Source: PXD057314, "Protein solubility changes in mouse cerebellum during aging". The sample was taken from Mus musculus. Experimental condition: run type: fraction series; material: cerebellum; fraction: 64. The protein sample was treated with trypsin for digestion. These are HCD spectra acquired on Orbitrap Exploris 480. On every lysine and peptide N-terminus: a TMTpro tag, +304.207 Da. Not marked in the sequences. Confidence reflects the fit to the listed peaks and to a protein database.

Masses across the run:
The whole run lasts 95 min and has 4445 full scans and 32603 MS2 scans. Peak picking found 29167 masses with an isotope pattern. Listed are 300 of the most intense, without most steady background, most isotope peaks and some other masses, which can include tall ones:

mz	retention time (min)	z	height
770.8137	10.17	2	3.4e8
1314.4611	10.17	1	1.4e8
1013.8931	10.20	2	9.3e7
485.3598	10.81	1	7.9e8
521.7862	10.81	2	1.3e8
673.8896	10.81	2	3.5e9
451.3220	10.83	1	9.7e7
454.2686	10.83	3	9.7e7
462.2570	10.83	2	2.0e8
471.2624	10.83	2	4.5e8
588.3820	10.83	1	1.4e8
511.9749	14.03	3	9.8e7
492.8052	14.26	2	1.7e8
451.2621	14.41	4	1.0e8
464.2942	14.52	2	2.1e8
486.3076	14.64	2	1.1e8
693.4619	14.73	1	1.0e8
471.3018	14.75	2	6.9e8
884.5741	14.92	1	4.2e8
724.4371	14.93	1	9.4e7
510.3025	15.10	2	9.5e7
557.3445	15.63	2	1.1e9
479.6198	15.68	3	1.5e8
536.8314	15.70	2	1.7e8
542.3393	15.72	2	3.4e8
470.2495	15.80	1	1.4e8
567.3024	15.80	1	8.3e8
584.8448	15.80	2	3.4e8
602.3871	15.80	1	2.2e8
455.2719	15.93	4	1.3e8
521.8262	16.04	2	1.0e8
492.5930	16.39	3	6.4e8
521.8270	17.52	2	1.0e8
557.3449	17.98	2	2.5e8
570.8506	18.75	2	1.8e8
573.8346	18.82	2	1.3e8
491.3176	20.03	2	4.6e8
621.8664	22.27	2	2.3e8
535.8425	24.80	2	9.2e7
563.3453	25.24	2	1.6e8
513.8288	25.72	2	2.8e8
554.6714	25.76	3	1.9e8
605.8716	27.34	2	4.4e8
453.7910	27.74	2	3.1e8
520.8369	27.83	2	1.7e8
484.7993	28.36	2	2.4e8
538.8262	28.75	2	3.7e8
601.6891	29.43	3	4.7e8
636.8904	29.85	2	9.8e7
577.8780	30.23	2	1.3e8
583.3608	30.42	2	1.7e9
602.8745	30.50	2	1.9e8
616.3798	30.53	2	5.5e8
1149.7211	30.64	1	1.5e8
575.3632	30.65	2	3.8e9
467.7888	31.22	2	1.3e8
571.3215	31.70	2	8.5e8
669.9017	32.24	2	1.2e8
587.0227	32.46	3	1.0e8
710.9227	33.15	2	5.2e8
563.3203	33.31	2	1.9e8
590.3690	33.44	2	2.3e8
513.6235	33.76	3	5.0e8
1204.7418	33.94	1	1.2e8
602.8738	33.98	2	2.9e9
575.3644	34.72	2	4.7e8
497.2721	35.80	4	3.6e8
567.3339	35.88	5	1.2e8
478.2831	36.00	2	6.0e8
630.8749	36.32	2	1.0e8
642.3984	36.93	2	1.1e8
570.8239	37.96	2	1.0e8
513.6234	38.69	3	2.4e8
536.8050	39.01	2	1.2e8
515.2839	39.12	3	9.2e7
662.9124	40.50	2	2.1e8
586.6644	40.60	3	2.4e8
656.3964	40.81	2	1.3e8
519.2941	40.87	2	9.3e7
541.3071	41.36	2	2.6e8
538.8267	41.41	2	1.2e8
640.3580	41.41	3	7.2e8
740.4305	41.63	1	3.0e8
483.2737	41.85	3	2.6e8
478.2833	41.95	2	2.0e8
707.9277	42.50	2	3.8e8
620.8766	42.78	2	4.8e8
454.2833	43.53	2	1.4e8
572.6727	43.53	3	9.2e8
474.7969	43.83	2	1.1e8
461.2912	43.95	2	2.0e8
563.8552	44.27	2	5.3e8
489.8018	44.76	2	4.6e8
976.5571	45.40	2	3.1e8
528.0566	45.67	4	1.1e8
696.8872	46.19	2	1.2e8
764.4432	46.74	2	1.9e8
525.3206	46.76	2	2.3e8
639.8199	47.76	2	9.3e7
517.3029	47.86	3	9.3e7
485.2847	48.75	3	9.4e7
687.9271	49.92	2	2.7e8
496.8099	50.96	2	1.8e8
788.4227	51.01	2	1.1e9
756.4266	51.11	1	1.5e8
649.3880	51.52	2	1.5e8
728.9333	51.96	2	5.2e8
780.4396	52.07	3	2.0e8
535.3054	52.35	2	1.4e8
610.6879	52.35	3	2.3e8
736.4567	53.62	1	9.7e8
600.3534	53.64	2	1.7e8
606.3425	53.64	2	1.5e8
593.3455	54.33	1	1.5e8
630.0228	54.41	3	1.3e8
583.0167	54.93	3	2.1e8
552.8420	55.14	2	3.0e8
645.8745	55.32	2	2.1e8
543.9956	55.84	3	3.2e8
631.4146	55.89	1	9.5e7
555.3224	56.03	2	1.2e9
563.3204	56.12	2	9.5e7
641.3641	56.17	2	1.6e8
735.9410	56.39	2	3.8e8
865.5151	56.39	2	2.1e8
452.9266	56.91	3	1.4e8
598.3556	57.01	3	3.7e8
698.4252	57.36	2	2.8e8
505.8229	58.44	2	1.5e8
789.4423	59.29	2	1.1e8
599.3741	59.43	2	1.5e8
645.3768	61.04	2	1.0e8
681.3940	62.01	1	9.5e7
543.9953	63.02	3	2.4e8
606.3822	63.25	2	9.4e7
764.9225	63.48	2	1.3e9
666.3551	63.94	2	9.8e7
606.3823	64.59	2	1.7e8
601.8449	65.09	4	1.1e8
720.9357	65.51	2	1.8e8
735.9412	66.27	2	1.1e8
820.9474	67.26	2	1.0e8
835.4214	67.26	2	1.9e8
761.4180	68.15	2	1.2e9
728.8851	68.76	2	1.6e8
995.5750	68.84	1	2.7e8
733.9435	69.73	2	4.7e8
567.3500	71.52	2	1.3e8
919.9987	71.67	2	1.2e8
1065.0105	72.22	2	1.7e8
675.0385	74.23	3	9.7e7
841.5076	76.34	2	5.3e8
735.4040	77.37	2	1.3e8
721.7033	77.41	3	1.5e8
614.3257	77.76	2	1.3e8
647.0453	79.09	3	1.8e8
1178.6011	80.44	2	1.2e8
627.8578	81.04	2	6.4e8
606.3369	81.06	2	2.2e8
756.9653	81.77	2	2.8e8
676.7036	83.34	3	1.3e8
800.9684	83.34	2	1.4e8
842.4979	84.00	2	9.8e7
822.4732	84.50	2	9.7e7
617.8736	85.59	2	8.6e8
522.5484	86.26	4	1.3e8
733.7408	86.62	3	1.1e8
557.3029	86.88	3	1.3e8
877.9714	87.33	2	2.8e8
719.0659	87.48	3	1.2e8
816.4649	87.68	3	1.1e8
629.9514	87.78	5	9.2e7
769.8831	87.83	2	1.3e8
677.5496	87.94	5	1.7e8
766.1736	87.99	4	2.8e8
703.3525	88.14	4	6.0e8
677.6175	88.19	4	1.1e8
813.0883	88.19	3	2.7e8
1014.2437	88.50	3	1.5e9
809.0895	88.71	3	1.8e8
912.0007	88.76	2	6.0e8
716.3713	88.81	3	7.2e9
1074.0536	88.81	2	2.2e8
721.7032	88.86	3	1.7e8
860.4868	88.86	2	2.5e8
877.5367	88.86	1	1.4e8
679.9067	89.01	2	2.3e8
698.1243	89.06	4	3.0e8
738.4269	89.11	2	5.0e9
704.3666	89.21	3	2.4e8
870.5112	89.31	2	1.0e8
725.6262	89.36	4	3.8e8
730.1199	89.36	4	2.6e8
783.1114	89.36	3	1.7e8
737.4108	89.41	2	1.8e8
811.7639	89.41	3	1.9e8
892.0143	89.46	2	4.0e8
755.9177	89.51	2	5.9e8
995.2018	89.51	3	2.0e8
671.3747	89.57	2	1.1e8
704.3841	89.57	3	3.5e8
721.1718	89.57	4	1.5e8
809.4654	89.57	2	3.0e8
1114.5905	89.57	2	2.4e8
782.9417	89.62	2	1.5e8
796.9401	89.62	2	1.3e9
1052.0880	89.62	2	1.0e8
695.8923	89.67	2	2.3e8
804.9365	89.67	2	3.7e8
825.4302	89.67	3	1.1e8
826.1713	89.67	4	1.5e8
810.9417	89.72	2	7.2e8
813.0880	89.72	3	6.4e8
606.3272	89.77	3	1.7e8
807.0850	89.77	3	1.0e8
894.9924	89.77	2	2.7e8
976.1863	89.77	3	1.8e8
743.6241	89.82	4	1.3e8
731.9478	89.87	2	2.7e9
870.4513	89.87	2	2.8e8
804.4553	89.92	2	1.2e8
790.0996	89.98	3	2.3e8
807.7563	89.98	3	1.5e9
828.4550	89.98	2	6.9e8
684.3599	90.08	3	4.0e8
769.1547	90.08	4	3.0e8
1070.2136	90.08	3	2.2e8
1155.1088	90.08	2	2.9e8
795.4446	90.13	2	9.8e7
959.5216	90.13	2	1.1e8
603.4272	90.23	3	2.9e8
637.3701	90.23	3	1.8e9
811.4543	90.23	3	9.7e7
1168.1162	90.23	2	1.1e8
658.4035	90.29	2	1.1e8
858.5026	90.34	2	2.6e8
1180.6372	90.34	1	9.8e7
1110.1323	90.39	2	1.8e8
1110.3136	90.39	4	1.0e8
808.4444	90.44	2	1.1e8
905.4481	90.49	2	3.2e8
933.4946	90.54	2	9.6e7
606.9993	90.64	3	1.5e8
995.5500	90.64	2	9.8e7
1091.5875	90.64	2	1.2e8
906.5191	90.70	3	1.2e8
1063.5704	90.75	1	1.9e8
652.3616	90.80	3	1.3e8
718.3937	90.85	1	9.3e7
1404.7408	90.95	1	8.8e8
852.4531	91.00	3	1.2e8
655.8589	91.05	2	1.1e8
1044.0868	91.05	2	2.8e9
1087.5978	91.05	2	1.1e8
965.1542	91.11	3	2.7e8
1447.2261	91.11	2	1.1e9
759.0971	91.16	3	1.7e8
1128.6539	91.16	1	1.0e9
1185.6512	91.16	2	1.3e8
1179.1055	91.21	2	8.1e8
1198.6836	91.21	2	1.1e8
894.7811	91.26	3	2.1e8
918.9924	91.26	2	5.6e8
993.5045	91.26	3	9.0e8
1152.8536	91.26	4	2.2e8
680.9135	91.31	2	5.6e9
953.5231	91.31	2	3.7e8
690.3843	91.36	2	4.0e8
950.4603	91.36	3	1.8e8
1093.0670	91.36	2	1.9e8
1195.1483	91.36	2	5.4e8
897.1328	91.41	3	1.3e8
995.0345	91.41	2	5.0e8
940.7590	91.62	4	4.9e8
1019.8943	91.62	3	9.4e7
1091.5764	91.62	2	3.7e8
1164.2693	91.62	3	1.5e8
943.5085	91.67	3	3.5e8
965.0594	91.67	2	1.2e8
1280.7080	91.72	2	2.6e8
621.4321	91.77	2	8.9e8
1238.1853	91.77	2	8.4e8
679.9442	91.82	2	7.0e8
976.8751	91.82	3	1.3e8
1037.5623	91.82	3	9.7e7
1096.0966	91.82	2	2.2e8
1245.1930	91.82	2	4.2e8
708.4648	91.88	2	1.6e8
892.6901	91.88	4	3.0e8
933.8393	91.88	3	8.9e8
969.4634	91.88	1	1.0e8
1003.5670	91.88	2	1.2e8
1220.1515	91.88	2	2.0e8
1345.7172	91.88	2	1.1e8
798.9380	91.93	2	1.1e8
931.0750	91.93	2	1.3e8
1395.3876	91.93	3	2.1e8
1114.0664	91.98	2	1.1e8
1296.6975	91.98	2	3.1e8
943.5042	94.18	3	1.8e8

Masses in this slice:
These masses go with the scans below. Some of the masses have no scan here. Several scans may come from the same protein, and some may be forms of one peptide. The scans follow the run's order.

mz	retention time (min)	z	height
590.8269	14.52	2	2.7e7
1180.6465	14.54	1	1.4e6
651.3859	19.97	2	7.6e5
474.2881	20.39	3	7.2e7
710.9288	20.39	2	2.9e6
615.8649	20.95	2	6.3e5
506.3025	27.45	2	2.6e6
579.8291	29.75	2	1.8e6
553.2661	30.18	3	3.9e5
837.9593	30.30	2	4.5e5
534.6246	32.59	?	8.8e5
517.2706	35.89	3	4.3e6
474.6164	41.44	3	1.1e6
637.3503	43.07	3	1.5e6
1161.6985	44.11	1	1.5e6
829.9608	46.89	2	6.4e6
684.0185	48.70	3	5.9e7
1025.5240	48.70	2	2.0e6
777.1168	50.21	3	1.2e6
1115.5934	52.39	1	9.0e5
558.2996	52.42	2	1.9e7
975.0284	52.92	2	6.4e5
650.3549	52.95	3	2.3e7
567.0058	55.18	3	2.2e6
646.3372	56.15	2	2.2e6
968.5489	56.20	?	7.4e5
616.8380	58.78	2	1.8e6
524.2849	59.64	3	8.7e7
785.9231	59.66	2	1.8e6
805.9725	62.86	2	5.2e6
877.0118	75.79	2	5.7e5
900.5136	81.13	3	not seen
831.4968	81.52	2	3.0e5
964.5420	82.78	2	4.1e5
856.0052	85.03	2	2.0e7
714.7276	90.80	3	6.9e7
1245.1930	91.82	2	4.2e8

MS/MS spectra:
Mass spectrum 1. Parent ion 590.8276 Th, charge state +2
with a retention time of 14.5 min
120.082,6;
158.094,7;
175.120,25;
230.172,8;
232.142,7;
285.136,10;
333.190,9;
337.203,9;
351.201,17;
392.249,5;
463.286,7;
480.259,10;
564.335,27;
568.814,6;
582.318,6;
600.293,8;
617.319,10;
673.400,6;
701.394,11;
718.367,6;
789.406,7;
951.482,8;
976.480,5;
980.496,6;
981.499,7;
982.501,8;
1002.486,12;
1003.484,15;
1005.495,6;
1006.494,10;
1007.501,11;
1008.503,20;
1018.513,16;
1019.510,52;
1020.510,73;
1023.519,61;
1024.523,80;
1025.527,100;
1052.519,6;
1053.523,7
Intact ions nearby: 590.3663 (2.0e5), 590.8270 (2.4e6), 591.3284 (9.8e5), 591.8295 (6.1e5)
Annotation: y1 (175.120); y2 (232.142); y3 (333.190); y4 (480.259); y5 (617.319); y6 (718.367); y7 (789.406); b1 (392.249); b2 (463.286); b3 (564.335); b4 (701.394); b4++ (351.201); y1-NH3 (158.094); y5-NH3 (600.293); a4 (673.400); precursor-NH3++ (582.318); immonium F (120.082)
Peptide call: SATHFTGR
Est. probability: 99%
Runners-up: -
Protein: NAD(P)H-hydrate epimerase (Naxe, Q8K4Z3)

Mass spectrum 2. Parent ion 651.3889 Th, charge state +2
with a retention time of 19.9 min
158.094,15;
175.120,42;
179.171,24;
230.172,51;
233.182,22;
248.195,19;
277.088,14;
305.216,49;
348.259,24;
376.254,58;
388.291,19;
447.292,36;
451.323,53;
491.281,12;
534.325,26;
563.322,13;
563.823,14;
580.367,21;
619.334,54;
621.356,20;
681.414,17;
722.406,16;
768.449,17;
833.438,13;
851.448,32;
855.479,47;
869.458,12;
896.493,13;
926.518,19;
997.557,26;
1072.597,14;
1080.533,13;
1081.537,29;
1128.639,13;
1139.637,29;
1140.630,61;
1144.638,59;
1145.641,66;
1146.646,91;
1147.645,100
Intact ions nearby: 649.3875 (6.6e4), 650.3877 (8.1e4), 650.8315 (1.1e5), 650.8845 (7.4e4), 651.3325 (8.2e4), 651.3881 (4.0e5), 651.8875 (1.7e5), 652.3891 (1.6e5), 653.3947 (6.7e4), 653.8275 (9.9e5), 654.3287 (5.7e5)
Annotation: y1 (451.323); y2 (580.367); y3 (681.414); y4 (768.449); y5 (855.479); y6 (926.518); b1 (376.254); b2 (447.292); b3 (534.325); b4 (621.356); b5 (722.406); b6 (851.448); b6-H2O (833.438); a1 (348.259); tag ion (305.216)
Peptide call: AASSTEK
Est. probability: 99%
Runners-up: -
Protein: Beta-secretase 1 (Bace1, P56818)

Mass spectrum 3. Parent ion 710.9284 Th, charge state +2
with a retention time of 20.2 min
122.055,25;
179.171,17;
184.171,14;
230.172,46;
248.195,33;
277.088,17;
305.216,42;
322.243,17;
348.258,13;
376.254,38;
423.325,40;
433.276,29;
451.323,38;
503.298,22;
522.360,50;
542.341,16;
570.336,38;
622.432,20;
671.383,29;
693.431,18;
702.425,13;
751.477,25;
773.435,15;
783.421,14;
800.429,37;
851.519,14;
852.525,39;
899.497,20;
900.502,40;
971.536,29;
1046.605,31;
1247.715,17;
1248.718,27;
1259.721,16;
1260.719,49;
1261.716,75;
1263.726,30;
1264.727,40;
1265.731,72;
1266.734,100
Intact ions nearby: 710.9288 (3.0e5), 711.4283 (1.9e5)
Annotation: y1 (451.323); y2 (522.360); y5 (851.519); b1 (376.254); b2 (433.276); b3 (570.336); b4 (671.383); b5 (800.429); b6 (899.497); a1 (348.258); a3 (542.341); tag ion (305.216)
Peptide call: AGHTEVAK
Est. probability: 99%
Runners-up: -
Protein: Ankyrin-1 (Ank1, Q02357)

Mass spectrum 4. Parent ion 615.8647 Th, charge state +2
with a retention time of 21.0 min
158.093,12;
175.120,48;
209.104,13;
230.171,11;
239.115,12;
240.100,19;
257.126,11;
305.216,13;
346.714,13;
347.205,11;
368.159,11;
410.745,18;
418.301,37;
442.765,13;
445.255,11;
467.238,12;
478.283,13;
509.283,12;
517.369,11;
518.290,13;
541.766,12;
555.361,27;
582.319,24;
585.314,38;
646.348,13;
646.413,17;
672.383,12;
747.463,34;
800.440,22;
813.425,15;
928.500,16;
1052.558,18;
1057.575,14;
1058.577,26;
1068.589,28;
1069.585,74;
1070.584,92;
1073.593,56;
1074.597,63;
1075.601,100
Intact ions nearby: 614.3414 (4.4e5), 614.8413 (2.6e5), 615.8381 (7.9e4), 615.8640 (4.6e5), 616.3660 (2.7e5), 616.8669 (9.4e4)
Annotation: y1 (175.120); y3 (347.205); y5 (585.314); y7 (813.425); b1 (418.301); b2 (517.369); b3 (646.413); b4 (747.463); b5++ (442.765); b6++ (478.283); y1-NH3 (158.093); y4-NH3 (467.238); internal-ETH (368.159); tag ion (305.216)
Peptide call: LVETHATR
Est. probability: 99%
Runners-up: -
Protein: Amyloid beta precursor like protein 1 (Aplp1, Q03157)

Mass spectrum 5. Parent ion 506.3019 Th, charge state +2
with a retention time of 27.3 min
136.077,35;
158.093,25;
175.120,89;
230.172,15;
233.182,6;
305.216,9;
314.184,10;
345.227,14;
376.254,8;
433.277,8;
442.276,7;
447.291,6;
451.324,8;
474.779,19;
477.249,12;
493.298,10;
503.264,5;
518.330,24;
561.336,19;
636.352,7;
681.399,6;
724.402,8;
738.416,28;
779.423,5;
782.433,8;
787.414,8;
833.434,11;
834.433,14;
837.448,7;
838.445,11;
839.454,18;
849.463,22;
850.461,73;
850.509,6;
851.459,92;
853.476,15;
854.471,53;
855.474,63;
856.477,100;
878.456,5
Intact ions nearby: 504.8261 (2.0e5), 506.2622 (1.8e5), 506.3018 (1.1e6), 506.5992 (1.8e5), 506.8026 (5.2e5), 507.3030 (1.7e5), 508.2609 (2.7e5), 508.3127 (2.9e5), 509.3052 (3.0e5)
Annotation: y1 (175.120); y6 (636.352); b1 (376.254); b2 (447.291); b3 (518.330); b4 (681.399); b5 (738.416); y1-NH3 (158.093); y3-NH3 (314.184); y4-NH3 (477.249); immonium Y (136.077); tag ion (305.216)
Peptide call: AAAYGVR
Est. probability: 99%
Runners-up: -
Protein: Hormone-sensitive lipase (Lipe, P54310)

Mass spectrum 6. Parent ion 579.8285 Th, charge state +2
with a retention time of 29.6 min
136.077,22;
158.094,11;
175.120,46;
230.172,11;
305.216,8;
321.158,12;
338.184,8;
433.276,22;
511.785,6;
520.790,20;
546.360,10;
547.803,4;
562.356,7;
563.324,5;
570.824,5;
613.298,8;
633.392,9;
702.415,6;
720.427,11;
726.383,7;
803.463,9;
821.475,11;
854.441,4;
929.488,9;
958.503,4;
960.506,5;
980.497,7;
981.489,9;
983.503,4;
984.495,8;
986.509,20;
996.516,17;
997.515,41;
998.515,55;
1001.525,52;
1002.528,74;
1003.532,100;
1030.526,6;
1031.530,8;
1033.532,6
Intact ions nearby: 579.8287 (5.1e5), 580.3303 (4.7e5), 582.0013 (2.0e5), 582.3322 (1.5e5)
Annotation: y1 (175.120); y2 (338.184); y5 (613.298); y6 (726.383); b1 (433.276); b2 (546.360); b3 (633.392); b4 (720.427); b5 (821.475); y1-NH3 (158.094); y2-NH3 (321.158); b4-H2O (702.415); b5-H2O (803.463); precursor-H2O++ (570.824); immonium Y (136.077); tag ion (305.216)
Peptide call: QLSSTYR
Est. probability: 99%
Runners-up: -
Protein: Beta-secretase 1 (Bace1, P56818)

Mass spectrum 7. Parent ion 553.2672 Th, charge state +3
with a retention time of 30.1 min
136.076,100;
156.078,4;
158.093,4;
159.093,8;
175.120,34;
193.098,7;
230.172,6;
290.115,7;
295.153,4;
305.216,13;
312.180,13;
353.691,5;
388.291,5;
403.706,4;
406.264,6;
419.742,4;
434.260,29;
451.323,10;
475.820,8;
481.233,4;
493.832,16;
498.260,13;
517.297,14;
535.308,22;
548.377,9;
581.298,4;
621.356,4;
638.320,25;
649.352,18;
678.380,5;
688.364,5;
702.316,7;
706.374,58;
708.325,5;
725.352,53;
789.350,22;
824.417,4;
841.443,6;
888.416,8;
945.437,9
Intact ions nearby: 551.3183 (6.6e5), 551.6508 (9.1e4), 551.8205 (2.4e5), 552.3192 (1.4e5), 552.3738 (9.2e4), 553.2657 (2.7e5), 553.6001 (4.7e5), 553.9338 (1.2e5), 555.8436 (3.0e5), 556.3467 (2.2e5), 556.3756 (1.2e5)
Annotation: y1 (175.120); y2 (312.180); y3 (498.260); y5 (702.316); y6 (789.350); b1 (434.260); b2 (535.308); b3 (649.352); b4 (706.374); y1-NH3 (158.093); y2-NH3 (295.153); y3-NH3 (481.233); y4-CH4SO (581.298); y5-CH4SO (638.320); y6-CH4SO (725.352); y7-CH4SO (888.416); y8-CH4SO (945.437); b2-H2O (517.297); b4-H2O (688.364); a1 (406.264); a3 (621.356); a4 (678.380); immonium Y (136.076); immonium W (159.093); tag ion (305.216)
Peptide call: ETNGYSGM(+15.99)WHR
Est. probability: 99%
Runners-up: -
Protein: Exostosin-like 2 (Extl2, Q9ES89)

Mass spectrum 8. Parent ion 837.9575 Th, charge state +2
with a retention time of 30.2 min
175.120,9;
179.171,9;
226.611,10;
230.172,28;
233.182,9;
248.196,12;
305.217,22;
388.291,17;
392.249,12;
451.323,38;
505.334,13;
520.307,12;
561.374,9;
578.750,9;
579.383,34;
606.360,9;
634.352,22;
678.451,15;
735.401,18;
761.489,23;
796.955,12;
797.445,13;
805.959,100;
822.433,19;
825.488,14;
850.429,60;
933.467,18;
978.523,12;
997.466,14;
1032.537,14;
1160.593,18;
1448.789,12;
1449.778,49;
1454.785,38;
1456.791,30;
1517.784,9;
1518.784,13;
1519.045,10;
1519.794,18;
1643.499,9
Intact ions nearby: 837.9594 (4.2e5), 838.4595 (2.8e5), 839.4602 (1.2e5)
Annotation: y1 (451.323); y2 (579.383); y3 (678.451); y4 (825.488); b1 (392.249); b2 (520.307); b3 (634.352); b4 (735.401); b5 (850.429); b6 (997.466); y2-H2O (561.374); y4-CH4SO (761.489); b6-CH4SO (933.467); b7-CH4SO (1032.537); b8-CH4SO (1160.593); a3 (606.360); a5 (822.433); precursor-CH4SO++ (805.959); tag ion (305.217)
Peptide call: SQNTDM(+15.99)VQK
Est. probability: 99%
Runners-up: -
Protein: Clathrin interactor 1 (Clint1, Q99KN9)

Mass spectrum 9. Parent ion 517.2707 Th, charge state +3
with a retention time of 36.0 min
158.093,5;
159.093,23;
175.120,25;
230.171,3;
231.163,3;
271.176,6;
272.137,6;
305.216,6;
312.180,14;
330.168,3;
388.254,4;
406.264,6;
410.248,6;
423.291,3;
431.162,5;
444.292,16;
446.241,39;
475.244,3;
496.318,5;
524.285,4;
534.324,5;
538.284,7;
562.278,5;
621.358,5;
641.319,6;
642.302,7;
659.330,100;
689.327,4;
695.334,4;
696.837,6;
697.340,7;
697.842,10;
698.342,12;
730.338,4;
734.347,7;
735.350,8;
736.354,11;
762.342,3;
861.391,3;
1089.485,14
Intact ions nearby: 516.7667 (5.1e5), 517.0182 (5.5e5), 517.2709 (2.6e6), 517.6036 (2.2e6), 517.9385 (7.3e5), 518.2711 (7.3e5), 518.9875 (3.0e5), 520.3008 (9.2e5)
Annotation: y1 (175.120); y3 (475.244); y4 (562.278); y5 (659.330); y5++ (330.168); y7 (861.391); y9 (1089.485); b1++ (231.163); b5++ (446.241); b7++ (538.284); y1-NH3 (158.093); y2-NH3 (272.137); y5-H2O (641.319); y5-NH3 (642.302); b2-NH3++ (271.176); internal-PMSD (431.162); immonium W (159.093); tag ion (305.216)
Peptide call: RPMSDPSWNR
Est. probability: 99%
Runners-up: -
Protein: GTPase-activating protein and VPS9 domain-containing protein 1 (Gapvd1, Q6PAR5)

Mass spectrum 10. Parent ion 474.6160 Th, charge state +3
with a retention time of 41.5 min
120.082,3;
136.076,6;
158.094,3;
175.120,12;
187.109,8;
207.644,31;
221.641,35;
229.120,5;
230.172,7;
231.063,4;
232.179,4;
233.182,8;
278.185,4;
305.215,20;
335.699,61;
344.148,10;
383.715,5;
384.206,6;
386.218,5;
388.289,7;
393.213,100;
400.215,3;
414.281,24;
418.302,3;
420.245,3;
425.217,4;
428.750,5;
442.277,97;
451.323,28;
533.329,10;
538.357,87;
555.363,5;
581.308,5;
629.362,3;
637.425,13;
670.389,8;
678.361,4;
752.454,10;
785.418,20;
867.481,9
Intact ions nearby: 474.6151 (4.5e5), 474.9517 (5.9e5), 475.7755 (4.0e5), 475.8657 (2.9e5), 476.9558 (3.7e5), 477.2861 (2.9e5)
Annotation: y1 (451.323); y2 (538.357); y3 (637.425); y4 (752.454); y5 (867.481); b1 (442.277); b1++ (221.641); b2 (555.363); b2++ (278.185); b3 (670.389); b3++ (335.699); b4 (785.418); b4++ (393.213); b4-H2O++ (384.206); a1 (414.281); internal-VS (187.109); internal-LD (229.120); internal-DD (231.063); internal-LDD (344.148); tag ion (305.215)
Peptide call: HLDDVSK
Est. probability: 99%
Runners-up: -
Protein: Periodic tryptophan protein 2 homolog (Pwp2, Q8BU03)

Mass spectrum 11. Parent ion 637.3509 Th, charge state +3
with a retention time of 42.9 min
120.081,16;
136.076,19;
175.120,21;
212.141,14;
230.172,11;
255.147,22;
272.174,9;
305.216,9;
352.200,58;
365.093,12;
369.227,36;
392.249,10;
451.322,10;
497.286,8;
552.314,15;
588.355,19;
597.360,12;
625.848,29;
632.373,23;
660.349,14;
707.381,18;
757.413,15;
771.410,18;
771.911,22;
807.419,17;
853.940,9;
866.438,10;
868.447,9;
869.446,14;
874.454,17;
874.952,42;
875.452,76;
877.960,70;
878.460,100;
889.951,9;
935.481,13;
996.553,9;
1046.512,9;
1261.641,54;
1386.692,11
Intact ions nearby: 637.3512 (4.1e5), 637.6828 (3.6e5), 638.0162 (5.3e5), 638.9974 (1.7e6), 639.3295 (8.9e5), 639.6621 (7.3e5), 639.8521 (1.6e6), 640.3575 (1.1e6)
Annotation: y1 (175.120); y2 (272.174); y3 (369.227); y4 (497.286); y5 (660.349); y6 (807.419); y7 (935.481); y10 (1261.641); b1 (392.249); b7++ (552.314); b8++ (625.848); b9++ (707.381); b10++ (771.410); y2-NH3 (255.147); y3-NH3 (352.200); y8-NH3 (1046.512); b3-NH3 (632.373); immonium F (120.081); immonium Y (136.076); tag ion (305.216); b10++ 13C (771.911)
Peptide call: STRPTQQFYQPPR
Est. probability: 99%
Runners-up: -
Protein: Tudor domain-containing protein 3 (Tdrd3, Q91W18)

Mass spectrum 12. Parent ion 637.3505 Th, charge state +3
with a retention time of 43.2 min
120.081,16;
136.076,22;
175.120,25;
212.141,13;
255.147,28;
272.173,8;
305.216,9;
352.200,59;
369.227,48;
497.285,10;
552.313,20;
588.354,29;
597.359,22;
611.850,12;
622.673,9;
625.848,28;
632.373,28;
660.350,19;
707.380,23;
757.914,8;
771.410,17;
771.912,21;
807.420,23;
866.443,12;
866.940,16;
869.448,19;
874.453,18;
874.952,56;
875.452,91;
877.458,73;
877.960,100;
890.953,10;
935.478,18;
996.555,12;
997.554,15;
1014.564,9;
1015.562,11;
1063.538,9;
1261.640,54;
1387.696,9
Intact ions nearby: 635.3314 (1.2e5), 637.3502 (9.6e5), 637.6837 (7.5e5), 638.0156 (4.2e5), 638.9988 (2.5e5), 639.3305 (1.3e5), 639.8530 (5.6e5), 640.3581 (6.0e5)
Same precursor as scan 11 and at about the same time. Shared peaks include scan 11's y1, y2, y3, y4, y5, y6, y7 and y10.
Annotation: y1 (175.120); y2 (272.173); y3 (369.227); y4 (497.285); y5 (660.350); y6 (807.420); y7 (935.478); y8 (1063.538); y10 (1261.640); b7++ (552.313); b8++ (625.848); b9++ (707.380); b10++ (771.410); y2-NH3 (255.147); y3-NH3 (352.200); b3-NH3 (632.373); immonium F (120.081); immonium Y (136.076); tag ion (305.216); b10++ 13C (771.912)
Peptide call: STRPTQQFYQPPR
Est. probability: 99%
Runners-up: -
Protein: Tudor domain-containing protein 3 (Tdrd3, Q91W18)

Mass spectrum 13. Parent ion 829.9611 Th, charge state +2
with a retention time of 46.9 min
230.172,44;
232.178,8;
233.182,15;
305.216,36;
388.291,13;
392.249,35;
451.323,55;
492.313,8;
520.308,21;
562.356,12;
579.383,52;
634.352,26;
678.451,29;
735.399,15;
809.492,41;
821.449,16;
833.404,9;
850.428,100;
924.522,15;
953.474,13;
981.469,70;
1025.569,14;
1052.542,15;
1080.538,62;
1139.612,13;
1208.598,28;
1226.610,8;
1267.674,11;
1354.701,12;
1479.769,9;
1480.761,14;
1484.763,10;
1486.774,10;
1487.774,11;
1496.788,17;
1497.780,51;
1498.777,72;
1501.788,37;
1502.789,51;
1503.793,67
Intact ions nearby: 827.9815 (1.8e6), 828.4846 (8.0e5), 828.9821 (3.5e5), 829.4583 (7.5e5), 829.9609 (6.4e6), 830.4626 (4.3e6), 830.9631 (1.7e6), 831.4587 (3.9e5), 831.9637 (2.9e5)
Relative to scan 8, the neutral mass is about 15.99 Da lighter. Recurring here: that scan's b1, b2, b3, b4, b5, y1, y2 and y3. Shifted by that mass: scan 8's b6 to 981.469, y4 to 809.492.
Annotation: y1 (451.323); y2 (579.383); y3 (678.451); y4 (809.492); y5 (924.522); y6 (1025.569); y7 (1139.612); y8 (1267.674); b1 (392.249); b2 (520.308); b3 (634.352); b4 (735.399); b5 (850.428); b6 (981.469); b7 (1080.538); b8 (1208.598); y2-NH3 (562.356); b5-NH3 (833.404); a2 (492.313); a6 (953.474); a7 (1052.542); precursor-NH3++ (821.449); tag ion (305.216)
Peptide call: SQNTDMVQK
Est. probability: 99%
Runners-up: -
Protein: Clathrin interactor 1 (Clint1, Q99KN9)

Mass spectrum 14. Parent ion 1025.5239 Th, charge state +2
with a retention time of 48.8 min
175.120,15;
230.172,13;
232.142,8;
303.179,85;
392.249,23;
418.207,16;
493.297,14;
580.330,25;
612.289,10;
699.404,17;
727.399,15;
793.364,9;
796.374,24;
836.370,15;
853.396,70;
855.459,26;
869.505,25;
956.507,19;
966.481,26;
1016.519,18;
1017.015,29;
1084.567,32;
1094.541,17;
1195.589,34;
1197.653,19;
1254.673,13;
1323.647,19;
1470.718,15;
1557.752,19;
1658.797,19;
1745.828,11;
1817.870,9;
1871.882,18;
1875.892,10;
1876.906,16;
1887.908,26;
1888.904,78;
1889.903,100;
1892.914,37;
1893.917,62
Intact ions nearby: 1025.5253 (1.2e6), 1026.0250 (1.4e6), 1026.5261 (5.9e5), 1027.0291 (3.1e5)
Annotation: y1 (175.120); y2 (232.142); y3 (303.179); y4 (418.207); y6 (612.289); y8 (796.374); y9 (853.396); y10 (966.481); y11 (1094.541); y12 (1195.589); y13 (1323.647); y14 (1470.718); y15 (1557.752); y16 (1658.797); b1 (392.249); b2 (493.297); b3 (580.330); b4 (727.399); b5 (855.459); b6 (956.507); b7 (1084.567); b8 (1197.653); b9 (1254.673); y9-NH3 (836.370); a4 (699.404); precursor-H2O++ (1016.519); precursor-NH3++ (1017.015)
Peptide call: STSFQTQLGPSGHDAGR
Est. probability: 99%
Runners-up: -
Protein: BTB/POZ domain-containing protein 17 (Btbd17, Q9DB72)

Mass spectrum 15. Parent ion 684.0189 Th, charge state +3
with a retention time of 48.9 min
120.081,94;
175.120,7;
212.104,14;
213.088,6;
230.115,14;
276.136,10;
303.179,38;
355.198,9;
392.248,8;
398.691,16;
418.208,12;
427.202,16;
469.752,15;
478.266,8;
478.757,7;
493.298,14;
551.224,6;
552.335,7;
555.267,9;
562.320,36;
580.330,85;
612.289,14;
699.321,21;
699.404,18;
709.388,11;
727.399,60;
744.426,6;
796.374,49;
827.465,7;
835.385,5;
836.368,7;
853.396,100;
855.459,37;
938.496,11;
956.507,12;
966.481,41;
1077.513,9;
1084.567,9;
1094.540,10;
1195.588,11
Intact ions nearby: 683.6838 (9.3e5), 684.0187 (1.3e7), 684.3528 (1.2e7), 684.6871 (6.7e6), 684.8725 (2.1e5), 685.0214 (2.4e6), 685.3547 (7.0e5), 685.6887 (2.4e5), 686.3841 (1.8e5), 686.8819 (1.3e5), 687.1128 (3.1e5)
The same neutral mass as scan 14, at another charge and at about the same time. The peaks in common include scan 14's y3, y4, y6, y8, y9, y10, y11 and y12.
Annotation: y1 (175.120); y3 (303.179); y4 (418.208); y5 (555.267); y6 (612.289); y7 (699.321); y8 (796.374); y8++ (398.691); y9 (853.396); y9++ (427.202); y10 (966.481); y11 (1094.540); y12 (1195.588); b1 (392.248); b2 (493.298); b3 (580.330); b4 (727.399); b5 (855.459); b6 (956.507); b7 (1084.567); y9-H2O (835.385); y9-NH3 (836.368); y11-NH3 (1077.513); b3-H2O (562.320); b4-H2O (709.388); b6-H2O (938.496); a3 (552.335); a4 (699.404); a5 (827.465); internal-QT-H2O (212.104); internal-QT (230.115); internal-FQ (276.136); internal-LGPS (355.198); immonium F (120.081)
Peptide call: STSFQTQLGPSGHDAGR
Est. probability: 99%
Runners-up: -
Protein: BTB/POZ domain-containing protein 17 (Btbd17, Q9DB72)

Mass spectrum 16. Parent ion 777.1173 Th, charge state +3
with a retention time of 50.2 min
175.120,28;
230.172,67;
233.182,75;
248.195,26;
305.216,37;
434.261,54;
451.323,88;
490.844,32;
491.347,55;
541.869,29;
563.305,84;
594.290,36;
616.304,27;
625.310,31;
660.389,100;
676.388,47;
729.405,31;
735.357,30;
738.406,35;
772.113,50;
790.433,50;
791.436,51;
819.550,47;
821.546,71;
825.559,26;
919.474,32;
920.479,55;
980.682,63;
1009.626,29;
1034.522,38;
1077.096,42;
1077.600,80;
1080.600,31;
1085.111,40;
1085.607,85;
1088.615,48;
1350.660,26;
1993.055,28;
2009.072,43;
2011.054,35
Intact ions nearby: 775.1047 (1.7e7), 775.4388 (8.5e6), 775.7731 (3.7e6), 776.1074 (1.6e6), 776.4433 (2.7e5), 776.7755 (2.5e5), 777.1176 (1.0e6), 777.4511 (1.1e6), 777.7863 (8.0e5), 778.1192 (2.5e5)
Annotation: y1 (451.323); y3 (980.682); y3++ (490.844); b1 (434.261); b2 (563.305); b3 (676.388); b4 (790.433); b5 (919.474); tag ion (305.216); b4 13C (791.436)
Peptide call: EELNENQSTPKK
Est. probability: 99%
Runners-up: -
Protein: Serine/threonine-protein kinase TAO1 (Taok1, Q5F2E8)

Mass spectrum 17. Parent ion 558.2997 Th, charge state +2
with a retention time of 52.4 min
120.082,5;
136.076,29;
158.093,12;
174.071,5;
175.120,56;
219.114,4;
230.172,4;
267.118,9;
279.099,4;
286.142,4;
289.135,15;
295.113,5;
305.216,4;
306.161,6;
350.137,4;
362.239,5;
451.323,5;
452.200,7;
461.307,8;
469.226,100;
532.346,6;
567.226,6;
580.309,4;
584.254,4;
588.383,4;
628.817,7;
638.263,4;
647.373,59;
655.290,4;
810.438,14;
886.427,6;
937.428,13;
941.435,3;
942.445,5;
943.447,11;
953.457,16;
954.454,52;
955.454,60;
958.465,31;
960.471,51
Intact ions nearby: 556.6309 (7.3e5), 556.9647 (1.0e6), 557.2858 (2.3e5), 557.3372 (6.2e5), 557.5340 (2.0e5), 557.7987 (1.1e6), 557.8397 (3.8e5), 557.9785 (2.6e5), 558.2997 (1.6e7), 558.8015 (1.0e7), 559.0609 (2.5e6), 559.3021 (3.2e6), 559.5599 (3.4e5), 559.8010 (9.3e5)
Annotation: y1 (175.120); y2 (306.161); y3 (469.226); y4 (584.254); y5 (655.290); b1 (362.239); b2 (461.307); b3 (532.346); b4 (647.373); b5 (810.438); y1-NH3 (158.093); y2-NH3 (289.135); y3-NH3 (452.200); y4-NH3 (567.226); y5-NH3 (638.263); internal-YM-CO (267.118); internal-DY (279.099); internal-VAD (286.142); internal-YM (295.113); internal-ADY (350.137); immonium Y (136.076); tag ion (305.216)
Peptide call: GVADYMR
Est. probability: 99%
Runners-up: -
Protein: BTB/POZ domain-containing protein 17 (Btbd17, Q9DB72)

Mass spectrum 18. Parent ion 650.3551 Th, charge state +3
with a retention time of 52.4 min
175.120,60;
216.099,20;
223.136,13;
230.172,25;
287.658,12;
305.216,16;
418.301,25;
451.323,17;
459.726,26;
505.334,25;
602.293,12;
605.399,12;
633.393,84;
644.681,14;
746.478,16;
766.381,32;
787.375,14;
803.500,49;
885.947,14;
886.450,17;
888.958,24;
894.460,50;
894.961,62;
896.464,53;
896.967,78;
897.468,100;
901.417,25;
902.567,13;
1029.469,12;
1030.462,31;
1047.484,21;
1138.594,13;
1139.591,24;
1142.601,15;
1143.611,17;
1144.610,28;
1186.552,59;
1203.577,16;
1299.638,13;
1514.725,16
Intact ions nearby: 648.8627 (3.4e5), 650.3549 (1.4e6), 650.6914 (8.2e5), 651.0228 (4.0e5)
Annotation: y1 (175.120); y3++ (223.136); y4++ (287.658); y7++ (459.726); y8 (1047.484); y10 (1203.577); y10++ (602.293); y13++ (766.381); b1 (418.301); b2 (505.334); b3 (633.393); b4 (746.478); b5 (803.500); b6 (902.567); y6-NH3 (787.375); y7-NH3 (901.417); y8-H2O (1029.469); y8-NH3 (1030.462); y10-NH3 (1186.552); y11-NH3 (1299.638); y13-NH3 (1514.725); a3 (605.399); precursor-NH3+++ (644.681); internal-SQ (216.099); tag ion (305.216)
Peptide call: LSQIGVENTEENRR
Est. probability: 99%
Runners-up: -
Protein: Fructose-bisphosphate aldolase C (Aldoc, P05063)

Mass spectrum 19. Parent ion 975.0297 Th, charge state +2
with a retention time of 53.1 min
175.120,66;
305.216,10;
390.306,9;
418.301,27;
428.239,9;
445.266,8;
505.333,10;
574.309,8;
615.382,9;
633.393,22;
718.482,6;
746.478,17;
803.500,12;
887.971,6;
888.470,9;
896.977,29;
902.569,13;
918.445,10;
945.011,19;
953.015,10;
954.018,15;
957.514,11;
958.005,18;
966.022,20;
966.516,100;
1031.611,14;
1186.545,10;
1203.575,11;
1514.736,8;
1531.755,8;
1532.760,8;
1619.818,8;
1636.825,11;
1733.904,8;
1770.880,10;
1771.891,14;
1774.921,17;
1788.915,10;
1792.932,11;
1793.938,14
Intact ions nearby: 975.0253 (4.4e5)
Same neutral mass as scan 18, at another charge. Recurring here: that scan's b1, b2, b3, b4, b5, b6, y1 and y10.
Annotation: y1 (175.120); y3 (445.266); y4 (574.309); y7 (918.445); y10 (1203.575); y13 (1531.755); b1 (418.301); b2 (505.333); b3 (633.393); b4 (746.478); b5 (803.500); b6 (902.569); b7 (1031.611); b13 (1774.921); b13++ (887.971); y3-NH3 (428.239); y10-NH3 (1186.545); y13-NH3 (1514.736); b3-H2O (615.382); a1 (390.306); a4 (718.482); precursor-H2O++ (966.022); precursor-NH3++ (966.516); tag ion (305.216); b13++ 13C (888.470); y13 13C (1532.760)
Peptide call: LSQIGVENTEENRR
Est. probability: 99%
Runners-up: -
Protein: Fructose-bisphosphate aldolase C (Aldoc, P05063)

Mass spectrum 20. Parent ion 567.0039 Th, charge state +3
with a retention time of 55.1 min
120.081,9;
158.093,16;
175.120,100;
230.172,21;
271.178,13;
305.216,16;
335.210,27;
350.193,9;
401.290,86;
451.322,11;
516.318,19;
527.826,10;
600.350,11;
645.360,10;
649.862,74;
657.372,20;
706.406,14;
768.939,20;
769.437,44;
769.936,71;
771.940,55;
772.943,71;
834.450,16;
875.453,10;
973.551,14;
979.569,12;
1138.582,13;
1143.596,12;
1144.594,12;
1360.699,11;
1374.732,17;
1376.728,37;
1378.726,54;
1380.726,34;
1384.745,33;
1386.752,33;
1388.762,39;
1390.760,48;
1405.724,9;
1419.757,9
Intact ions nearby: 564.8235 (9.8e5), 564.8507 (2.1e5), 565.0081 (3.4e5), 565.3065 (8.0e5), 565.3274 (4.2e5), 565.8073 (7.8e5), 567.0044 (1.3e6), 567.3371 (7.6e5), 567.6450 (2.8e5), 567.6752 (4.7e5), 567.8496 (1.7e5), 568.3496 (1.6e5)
Annotation: y1 (175.120); y3 (401.290); y4 (516.318); y5 (645.360); y7 (875.453); b4++ (527.826); b6++ (649.862); b7++ (706.406); y1-NH3 (158.093); y2-NH3 (271.178); tag ion (305.216)
Peptide call: SKTEEDILR
Est. probability: 99%
Runners-up: -
Protein: AP1AR (Ap1ar, E9PYF7)

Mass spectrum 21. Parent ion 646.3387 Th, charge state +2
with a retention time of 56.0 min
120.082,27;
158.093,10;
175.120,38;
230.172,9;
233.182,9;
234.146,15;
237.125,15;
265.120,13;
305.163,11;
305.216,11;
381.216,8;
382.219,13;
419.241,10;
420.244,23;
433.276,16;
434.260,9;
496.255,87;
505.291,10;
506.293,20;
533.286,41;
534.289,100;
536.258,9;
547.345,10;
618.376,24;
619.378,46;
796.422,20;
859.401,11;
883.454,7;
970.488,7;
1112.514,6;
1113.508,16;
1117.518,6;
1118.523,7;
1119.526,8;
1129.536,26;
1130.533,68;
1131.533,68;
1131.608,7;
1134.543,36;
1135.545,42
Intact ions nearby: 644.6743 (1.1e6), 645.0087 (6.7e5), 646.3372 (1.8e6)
Annotation: y1 (175.120); y4 (496.255); y7 (859.401); b1 (433.276); b4 (796.422); b5 (883.454); b6 (970.488); y1-NH3 (158.093); y2-NH3 (305.163); immonium F (120.082); tag ion (305.216)
Peptide call: QFTDSSFR
Est. probability: 99%
Runners-up: -
Protein: Ceruloplasmin (Cp, Q61147)

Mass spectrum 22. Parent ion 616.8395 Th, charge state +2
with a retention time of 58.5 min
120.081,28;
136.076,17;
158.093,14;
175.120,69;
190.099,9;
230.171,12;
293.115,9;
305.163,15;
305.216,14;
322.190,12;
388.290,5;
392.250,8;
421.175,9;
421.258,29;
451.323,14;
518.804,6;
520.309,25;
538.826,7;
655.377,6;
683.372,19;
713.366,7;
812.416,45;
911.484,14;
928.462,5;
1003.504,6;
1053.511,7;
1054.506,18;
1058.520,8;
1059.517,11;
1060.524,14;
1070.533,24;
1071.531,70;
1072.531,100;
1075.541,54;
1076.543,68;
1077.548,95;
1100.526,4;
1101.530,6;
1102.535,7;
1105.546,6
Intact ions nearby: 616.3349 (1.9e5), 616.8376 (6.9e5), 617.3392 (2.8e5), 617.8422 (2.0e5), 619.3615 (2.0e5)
Annotation: y1 (175.120); y2 (322.190); y3 (421.258); y5 (713.366); b1 (392.250); b2 (520.309); b3 (683.372); b4 (812.416); b5 (911.484); y1-NH3 (158.093); y2-NH3 (305.163); a3 (655.377); internal-QYE (421.175); immonium F (120.081); immonium Y (136.076); tag ion (305.216)
Peptide call: SQYEVFR
Est. probability: 99%
Runners-up: -
Protein: AP1AR (Ap1ar, E9PYF7)

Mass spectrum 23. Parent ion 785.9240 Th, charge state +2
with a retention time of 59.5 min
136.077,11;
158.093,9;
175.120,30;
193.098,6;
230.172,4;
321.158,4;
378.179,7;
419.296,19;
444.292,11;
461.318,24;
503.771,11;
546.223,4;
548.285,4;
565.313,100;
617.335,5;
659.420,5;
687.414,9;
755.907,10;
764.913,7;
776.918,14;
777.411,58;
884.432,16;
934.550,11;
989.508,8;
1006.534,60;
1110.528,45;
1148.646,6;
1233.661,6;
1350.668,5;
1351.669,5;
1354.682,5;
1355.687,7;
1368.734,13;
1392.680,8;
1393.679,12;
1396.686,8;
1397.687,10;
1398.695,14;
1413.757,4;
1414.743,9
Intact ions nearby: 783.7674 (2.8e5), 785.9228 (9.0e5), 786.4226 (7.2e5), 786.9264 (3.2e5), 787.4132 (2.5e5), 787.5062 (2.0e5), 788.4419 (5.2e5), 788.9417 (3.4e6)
Annotation: y1 (175.120); y5 (565.313); y8 (884.432); y10 (1110.528); b1 (461.318); b3 (687.414); b6 (1006.534); b6++ (503.771); b9 (1233.661); b9++ (617.335); y1-NH3 (158.093); y2-NH3 (321.158); y3-NH3 (378.179); y5-NH3 (548.285); b6-NH3 (989.508); a3 (659.420); precursor-H2O++ (776.918); precursor-NH3++ (777.411); internal-PEGFD (546.223); immonium Y (136.077)
Peptide call: RPEGFDGLGYR
Est. probability: 99%
Runners-up: -
Protein: Mitochondrial outer membrane protein SLC25A46 (Slc25a46, Q9CQS4)

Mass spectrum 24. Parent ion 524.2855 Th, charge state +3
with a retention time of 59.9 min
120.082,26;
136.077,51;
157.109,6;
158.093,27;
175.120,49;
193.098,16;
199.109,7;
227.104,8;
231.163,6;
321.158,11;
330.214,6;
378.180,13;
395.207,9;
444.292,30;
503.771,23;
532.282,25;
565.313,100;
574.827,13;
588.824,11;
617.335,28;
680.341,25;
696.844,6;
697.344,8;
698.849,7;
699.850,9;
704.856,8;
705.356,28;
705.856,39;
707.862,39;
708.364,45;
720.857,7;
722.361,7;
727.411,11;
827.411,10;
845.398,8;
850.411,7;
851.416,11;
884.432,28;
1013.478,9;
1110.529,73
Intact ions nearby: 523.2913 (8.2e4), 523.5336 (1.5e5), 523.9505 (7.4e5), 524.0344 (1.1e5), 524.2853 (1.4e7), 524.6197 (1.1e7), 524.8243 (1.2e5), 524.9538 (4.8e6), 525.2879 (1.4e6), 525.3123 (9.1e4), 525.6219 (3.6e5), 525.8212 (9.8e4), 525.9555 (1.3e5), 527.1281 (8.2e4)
Same neutral mass as scan 23, in a different charge state and at about the same time. Recurring here: that scan's b6++, b9++, y1, y5, y8 and y10.
Annotation: y1 (175.120); y3 (395.207); y5 (565.313); y6 (680.341); y7 (827.411); y8 (884.432); y9 (1013.478); y10 (1110.529); b1++ (231.163); b6++ (503.771); b7++ (532.282); b8++ (588.824); b9++ (617.335); y1-H2O (157.109); y1-NH3 (158.093); y2-NH3 (321.158); y3-NH3 (378.180); b4-NH3 (727.411); internal-PE-CO (199.109); internal-PE (227.104); immonium F (120.082); immonium Y (136.077)
Peptide call: RPEGFDGLGYR
Est. probability: 99%
Runners-up: -
Protein: Mitochondrial outer membrane protein SLC25A46 (Slc25a46, Q9CQS4)

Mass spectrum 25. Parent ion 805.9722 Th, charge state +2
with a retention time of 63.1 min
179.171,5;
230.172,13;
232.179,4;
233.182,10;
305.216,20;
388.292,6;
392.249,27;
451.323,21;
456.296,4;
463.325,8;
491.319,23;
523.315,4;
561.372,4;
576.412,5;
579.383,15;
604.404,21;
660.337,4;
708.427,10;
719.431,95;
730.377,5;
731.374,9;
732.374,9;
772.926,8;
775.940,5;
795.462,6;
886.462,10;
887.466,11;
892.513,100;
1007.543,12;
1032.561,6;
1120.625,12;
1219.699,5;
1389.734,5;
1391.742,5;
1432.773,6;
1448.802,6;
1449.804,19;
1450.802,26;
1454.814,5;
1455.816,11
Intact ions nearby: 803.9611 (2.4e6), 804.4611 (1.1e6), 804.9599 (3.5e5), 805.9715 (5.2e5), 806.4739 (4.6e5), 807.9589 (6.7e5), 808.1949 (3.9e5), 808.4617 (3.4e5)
Annotation: y1 (451.323); y2 (579.383); y3 (708.427); y4 (795.462); y5 (892.513); y6 (1007.543); y7 (1120.625); y8 (1219.699); b1 (392.249); b2 (491.319); b3 (604.404); b4 (719.431); b7 (1032.561); y2-H2O (561.372); a2 (463.325); a3 (576.412); tag ion (305.216)
Peptide call: SVIDPSEQK
Est. probability: 99%
Runners-up: -
Protein: Ankyrin repeat and sterile alpha motif domain containing 1B (Anks1b, S4R2Q2)

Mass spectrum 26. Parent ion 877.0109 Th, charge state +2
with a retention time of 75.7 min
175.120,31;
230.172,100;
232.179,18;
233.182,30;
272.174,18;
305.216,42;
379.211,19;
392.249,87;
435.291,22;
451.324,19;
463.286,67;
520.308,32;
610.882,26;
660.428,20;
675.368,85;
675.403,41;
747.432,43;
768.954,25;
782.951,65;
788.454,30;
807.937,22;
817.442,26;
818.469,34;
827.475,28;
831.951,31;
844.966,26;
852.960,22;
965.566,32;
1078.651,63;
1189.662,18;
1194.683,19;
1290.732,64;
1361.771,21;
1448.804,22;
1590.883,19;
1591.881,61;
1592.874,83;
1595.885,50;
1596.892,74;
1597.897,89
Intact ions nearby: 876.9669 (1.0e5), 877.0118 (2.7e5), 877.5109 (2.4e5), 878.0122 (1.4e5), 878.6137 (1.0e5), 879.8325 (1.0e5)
Annotation: y7 (965.566); y8 (1078.651); y10 (1290.732); y11 (1361.771); b1 (392.249); b2 (463.286); b4 (675.368); b5 (788.454); b6++ (610.882); b7++ (675.403); b9++ (747.432); b10++ (782.951); b11++ (818.469); a2 (435.291); tag ion (305.216)
Peptide call: SAPDLKESGAAV
Est. probability: 99%
Runners-up: -
Protein: Kinesin-like protein KIF1C (Kif1c, O35071)

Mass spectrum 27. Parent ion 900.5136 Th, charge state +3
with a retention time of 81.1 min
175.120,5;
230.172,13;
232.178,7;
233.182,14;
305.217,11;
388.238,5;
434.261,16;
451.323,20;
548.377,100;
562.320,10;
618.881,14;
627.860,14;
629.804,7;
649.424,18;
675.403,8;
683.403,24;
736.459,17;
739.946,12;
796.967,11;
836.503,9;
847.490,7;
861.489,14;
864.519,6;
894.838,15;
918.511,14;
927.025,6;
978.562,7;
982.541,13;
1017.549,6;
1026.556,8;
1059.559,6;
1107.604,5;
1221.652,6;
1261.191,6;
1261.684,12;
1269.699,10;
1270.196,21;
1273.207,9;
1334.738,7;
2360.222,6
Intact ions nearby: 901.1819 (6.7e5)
Annotation: y1 (451.323); y2 (548.377); y3 (649.424); y4 (736.459); y5 (864.519); y6 (978.562); y7 (1107.604); y8 (1221.652); y9 (1334.738); b1 (434.261); b2 (562.320); b3 (675.403); b5++ (618.881); b6++ (683.403); b7++ (739.946); b8++ (796.967); b9++ (861.489); b10++ (918.511); b11++ (982.541); y5-NH3 (847.490); b12-NH3++ (1017.549); precursor-NH3+++ (894.838); tag ion (305.217)
Peptide call: EQLKEELNENQSTPK
Est. probability: 99%
Runners-up: -
Protein: Serine/threonine-protein kinase TAO1 (Taok1, Q5F2E8)

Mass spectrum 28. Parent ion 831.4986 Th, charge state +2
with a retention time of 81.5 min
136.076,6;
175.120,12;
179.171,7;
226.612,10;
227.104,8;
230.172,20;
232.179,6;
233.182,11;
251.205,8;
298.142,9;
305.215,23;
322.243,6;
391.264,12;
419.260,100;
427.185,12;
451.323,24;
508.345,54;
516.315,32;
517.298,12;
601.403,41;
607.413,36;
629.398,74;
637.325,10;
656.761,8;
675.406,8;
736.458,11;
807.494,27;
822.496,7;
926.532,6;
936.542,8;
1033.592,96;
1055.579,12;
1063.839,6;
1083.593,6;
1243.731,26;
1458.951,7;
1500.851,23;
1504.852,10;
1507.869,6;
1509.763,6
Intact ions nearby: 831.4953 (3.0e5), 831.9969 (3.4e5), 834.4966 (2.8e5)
Annotation: y1 (451.323); y2 (508.345); y3 (607.413); y4 (736.458); y5 (807.494); y6 (936.542); y7 (1033.592); y7++ (517.298); y9 (1243.731); b1 (419.260); b2 (516.315); b3 (629.398); b6 (926.532); b7 (1055.579); a1 (391.264); a3 (601.403); precursor-H2O++ (822.496); internal-PE (227.104); internal-PEA (298.142); internal-PEAE (427.185); internal-PLPEAE (637.325); tag ion (305.215)
Peptide call: NPLPEAEVGK
Est. probability: 99%
Runners-up: -
Protein: Splicing factor, suppressor of white-apricot homolog (Sfswap, Q3USH5)

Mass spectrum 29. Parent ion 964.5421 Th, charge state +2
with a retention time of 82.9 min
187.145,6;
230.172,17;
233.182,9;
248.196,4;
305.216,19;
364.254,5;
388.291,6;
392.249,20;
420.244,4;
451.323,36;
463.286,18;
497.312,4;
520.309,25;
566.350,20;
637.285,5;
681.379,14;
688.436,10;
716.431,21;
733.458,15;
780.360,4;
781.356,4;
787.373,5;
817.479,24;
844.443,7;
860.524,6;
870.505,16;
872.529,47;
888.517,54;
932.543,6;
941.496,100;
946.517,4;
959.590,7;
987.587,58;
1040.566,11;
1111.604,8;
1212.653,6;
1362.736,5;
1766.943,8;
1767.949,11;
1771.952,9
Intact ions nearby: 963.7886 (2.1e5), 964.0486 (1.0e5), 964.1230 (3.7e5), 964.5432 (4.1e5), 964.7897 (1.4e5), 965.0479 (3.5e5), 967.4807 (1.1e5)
Annotation: y1 (451.323); y2 (566.350); y3 (681.379); y4 (844.443); y5 (941.496); y6 (1040.566); y7 (1111.604); y8 (1212.653); b1 (392.249); b2 (463.286); b3 (520.309); b5 (716.431); b6 (817.479); b7 (888.517); b8 (987.587); b11 (1362.736); b7-H2O (870.505); a1 (364.254); a5 (688.436); a7 (860.524); a8 (959.590); tag ion (305.216)
Peptide call: SAGPVTAVPYDDK
Est. probability: 99%
Runners-up: -
Protein: Tudor domain-containing protein 3 (Tdrd3, Q91W18)

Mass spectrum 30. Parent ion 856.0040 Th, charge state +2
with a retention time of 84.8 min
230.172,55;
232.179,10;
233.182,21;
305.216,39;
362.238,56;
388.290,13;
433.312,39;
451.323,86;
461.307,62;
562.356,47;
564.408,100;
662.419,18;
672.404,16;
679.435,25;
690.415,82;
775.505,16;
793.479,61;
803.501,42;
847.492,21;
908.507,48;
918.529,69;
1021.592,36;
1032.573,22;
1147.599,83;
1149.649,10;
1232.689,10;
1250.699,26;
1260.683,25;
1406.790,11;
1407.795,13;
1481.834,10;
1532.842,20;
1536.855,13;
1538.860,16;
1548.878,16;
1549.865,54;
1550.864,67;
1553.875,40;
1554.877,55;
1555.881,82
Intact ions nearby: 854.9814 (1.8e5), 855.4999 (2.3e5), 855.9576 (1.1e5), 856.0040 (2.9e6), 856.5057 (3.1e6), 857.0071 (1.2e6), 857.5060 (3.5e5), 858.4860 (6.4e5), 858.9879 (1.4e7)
Annotation: y1 (451.323); y2 (564.408); y3 (679.435); y4 (793.479); y5 (908.507); y6 (1021.592); y7 (1149.649); y8 (1250.699); b1 (362.238); b2 (461.307); b3 (562.356); b4 (690.415); b5 (803.501); b6 (918.529); b7 (1032.573); b8 (1147.599); b9 (1260.683); y8-H2O (1232.689); b4-H2O (672.404); a2 (433.312); a4 (662.419); a5 (775.505); precursor-NH3++ (847.492); tag ion (305.216)
Peptide call: GVTQIDNDLK
Est. probability: 99%
Runners-up: -
Protein: V-type proton ATPase subunit C 1 (Atp6v1c1, Q9Z1G3)

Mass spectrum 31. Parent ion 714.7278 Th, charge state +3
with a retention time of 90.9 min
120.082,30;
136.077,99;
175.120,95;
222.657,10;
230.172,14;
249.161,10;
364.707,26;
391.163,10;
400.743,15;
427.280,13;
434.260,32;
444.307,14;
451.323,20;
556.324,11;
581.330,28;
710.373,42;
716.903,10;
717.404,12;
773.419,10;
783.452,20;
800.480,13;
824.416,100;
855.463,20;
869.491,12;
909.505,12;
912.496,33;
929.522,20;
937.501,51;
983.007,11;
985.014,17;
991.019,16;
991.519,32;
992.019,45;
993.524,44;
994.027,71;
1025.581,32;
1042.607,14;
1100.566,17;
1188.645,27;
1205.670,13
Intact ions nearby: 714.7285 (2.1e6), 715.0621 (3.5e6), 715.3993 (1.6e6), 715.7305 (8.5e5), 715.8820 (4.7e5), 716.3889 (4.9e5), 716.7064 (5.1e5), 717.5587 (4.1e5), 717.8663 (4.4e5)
Annotation: y1 (175.120); y3 (444.307); y3++ (222.657); y6 (800.480); y6++ (400.743); y7 (929.522); y8 (1042.607); y9 (1205.670); y11++ (716.903); b1 (434.260); b2 (581.330); b3 (710.373); b4 (824.416); b5 (937.501); b6 (1100.566); y3-NH3 (427.280); y4-NH3 (556.324); y6-NH3 (783.452); y7-NH3 (912.496); y8-NH3 (1025.581); y9-NH3 (1188.645); a5 (909.505); internal-FEN (391.163); immonium F (120.082); immonium Y (136.077); y11++ 13C (717.404)
Peptide call: EFENLYIENLELRR
Est. probability: 99%
Runners-up: -
Protein: WD repeat-containing protein 37 (Wdr37, Q8CBE3)

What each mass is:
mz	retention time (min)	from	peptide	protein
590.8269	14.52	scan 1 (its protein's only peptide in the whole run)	SATHFTGR	Naxe (rests on one peptide)
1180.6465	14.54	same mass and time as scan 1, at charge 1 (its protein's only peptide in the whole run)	SATHFTGR	Naxe (rests on one peptide)
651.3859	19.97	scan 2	AASSTEK	Bace1
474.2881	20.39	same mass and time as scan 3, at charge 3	AGHTEVAK	Ank1
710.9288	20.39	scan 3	AGHTEVAK	Ank1
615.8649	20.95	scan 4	LVETHATR	Aplp1
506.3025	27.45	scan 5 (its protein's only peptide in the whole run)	AAAYGVR	Lipe (rests on one peptide)
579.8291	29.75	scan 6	QLSSTYR	Bace1
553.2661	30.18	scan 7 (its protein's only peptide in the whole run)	ETNGYSGM(+15.99)WHR	Extl2 (rests on one peptide)
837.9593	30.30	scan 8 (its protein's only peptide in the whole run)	SQNTDM(+15.99)VQK	Clint1 (rests on one peptide)
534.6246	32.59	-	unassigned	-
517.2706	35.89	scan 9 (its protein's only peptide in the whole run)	RPMSDPSWNR	Gapvd1 (rests on one peptide)
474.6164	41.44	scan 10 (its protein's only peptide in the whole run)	HLDDVSK	Pwp2 (rests on one peptide)
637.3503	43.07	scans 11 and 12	STRPTQQFYQPPR	Tdrd3
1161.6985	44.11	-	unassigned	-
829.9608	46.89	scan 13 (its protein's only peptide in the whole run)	SQNTDMVQK	Clint1 (rests on one peptide)
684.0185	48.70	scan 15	STSFQTQLGPSGHDAGR	Btbd17
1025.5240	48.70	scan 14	STSFQTQLGPSGHDAGR	Btbd17
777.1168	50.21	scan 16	EELNENQSTPKK	Taok1
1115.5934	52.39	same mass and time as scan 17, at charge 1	GVADYMR	Btbd17
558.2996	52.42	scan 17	GVADYMR	Btbd17
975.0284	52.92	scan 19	LSQIGVENTEENRR	Aldoc
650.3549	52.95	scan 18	LSQIGVENTEENRR	Aldoc
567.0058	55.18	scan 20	SKTEEDILR	Ap1ar
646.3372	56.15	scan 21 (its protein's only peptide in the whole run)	QFTDSSFR	Cp (rests on one peptide)
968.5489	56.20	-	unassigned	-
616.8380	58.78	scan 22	SQYEVFR	Ap1ar
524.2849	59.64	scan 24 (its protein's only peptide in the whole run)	RPEGFDGLGYR	Slc25a46 (rests on one peptide)
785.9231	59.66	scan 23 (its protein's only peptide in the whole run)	RPEGFDGLGYR	Slc25a46 (rests on one peptide)
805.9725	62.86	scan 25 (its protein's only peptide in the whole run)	SVIDPSEQK	Anks1b (rests on one peptide)
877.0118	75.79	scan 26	SAPDLKESGAAV	Kif1c
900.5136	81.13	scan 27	EQLKEELNENQSTPK	Taok1
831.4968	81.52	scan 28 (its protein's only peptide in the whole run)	NPLPEAEVGK	Sfswap (rests on one peptide)
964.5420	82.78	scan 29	SAGPVTAVPYDDK	Tdrd3
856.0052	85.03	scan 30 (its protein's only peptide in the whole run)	GVTQIDNDLK	Atp6v1c1 (rests on one peptide)
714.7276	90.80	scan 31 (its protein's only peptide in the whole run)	EFENLYIENLELRR	Wdr37 (rests on one peptide)
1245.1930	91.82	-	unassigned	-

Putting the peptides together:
- Scans 2 and 6: 2 peptides of Beta-secretase 1 (Bace1, P56818). These scans cover residues 116-122 and 311-317 of its 501 residues.
- Scans 11, 12 and 29: 2 peptides of Tudor domain-containing protein 3 (Tdrd3, Q91W18). These scans cover residues 604-616 and 728-740 of its 743 residues.
- Scans 14, 15 and 17: 2 peptides of BTB/POZ domain-containing protein 17 (Btbd17, Q9DB72). These scans cover residues 153-159 and 336-352 of its 478 residues.
- Scans 16 and 27: 2 peptides of Serine/threonine-protein kinase TAO1 (Taok1, Q5F2E8). These scans cover residues 564-579 of its 1001 residues.
- Scans 20 and 22: 2 peptides of AP1AR (Ap1ar, E9PYF7). These scans cover residues 160-166 and 223-231 of its 298 residues.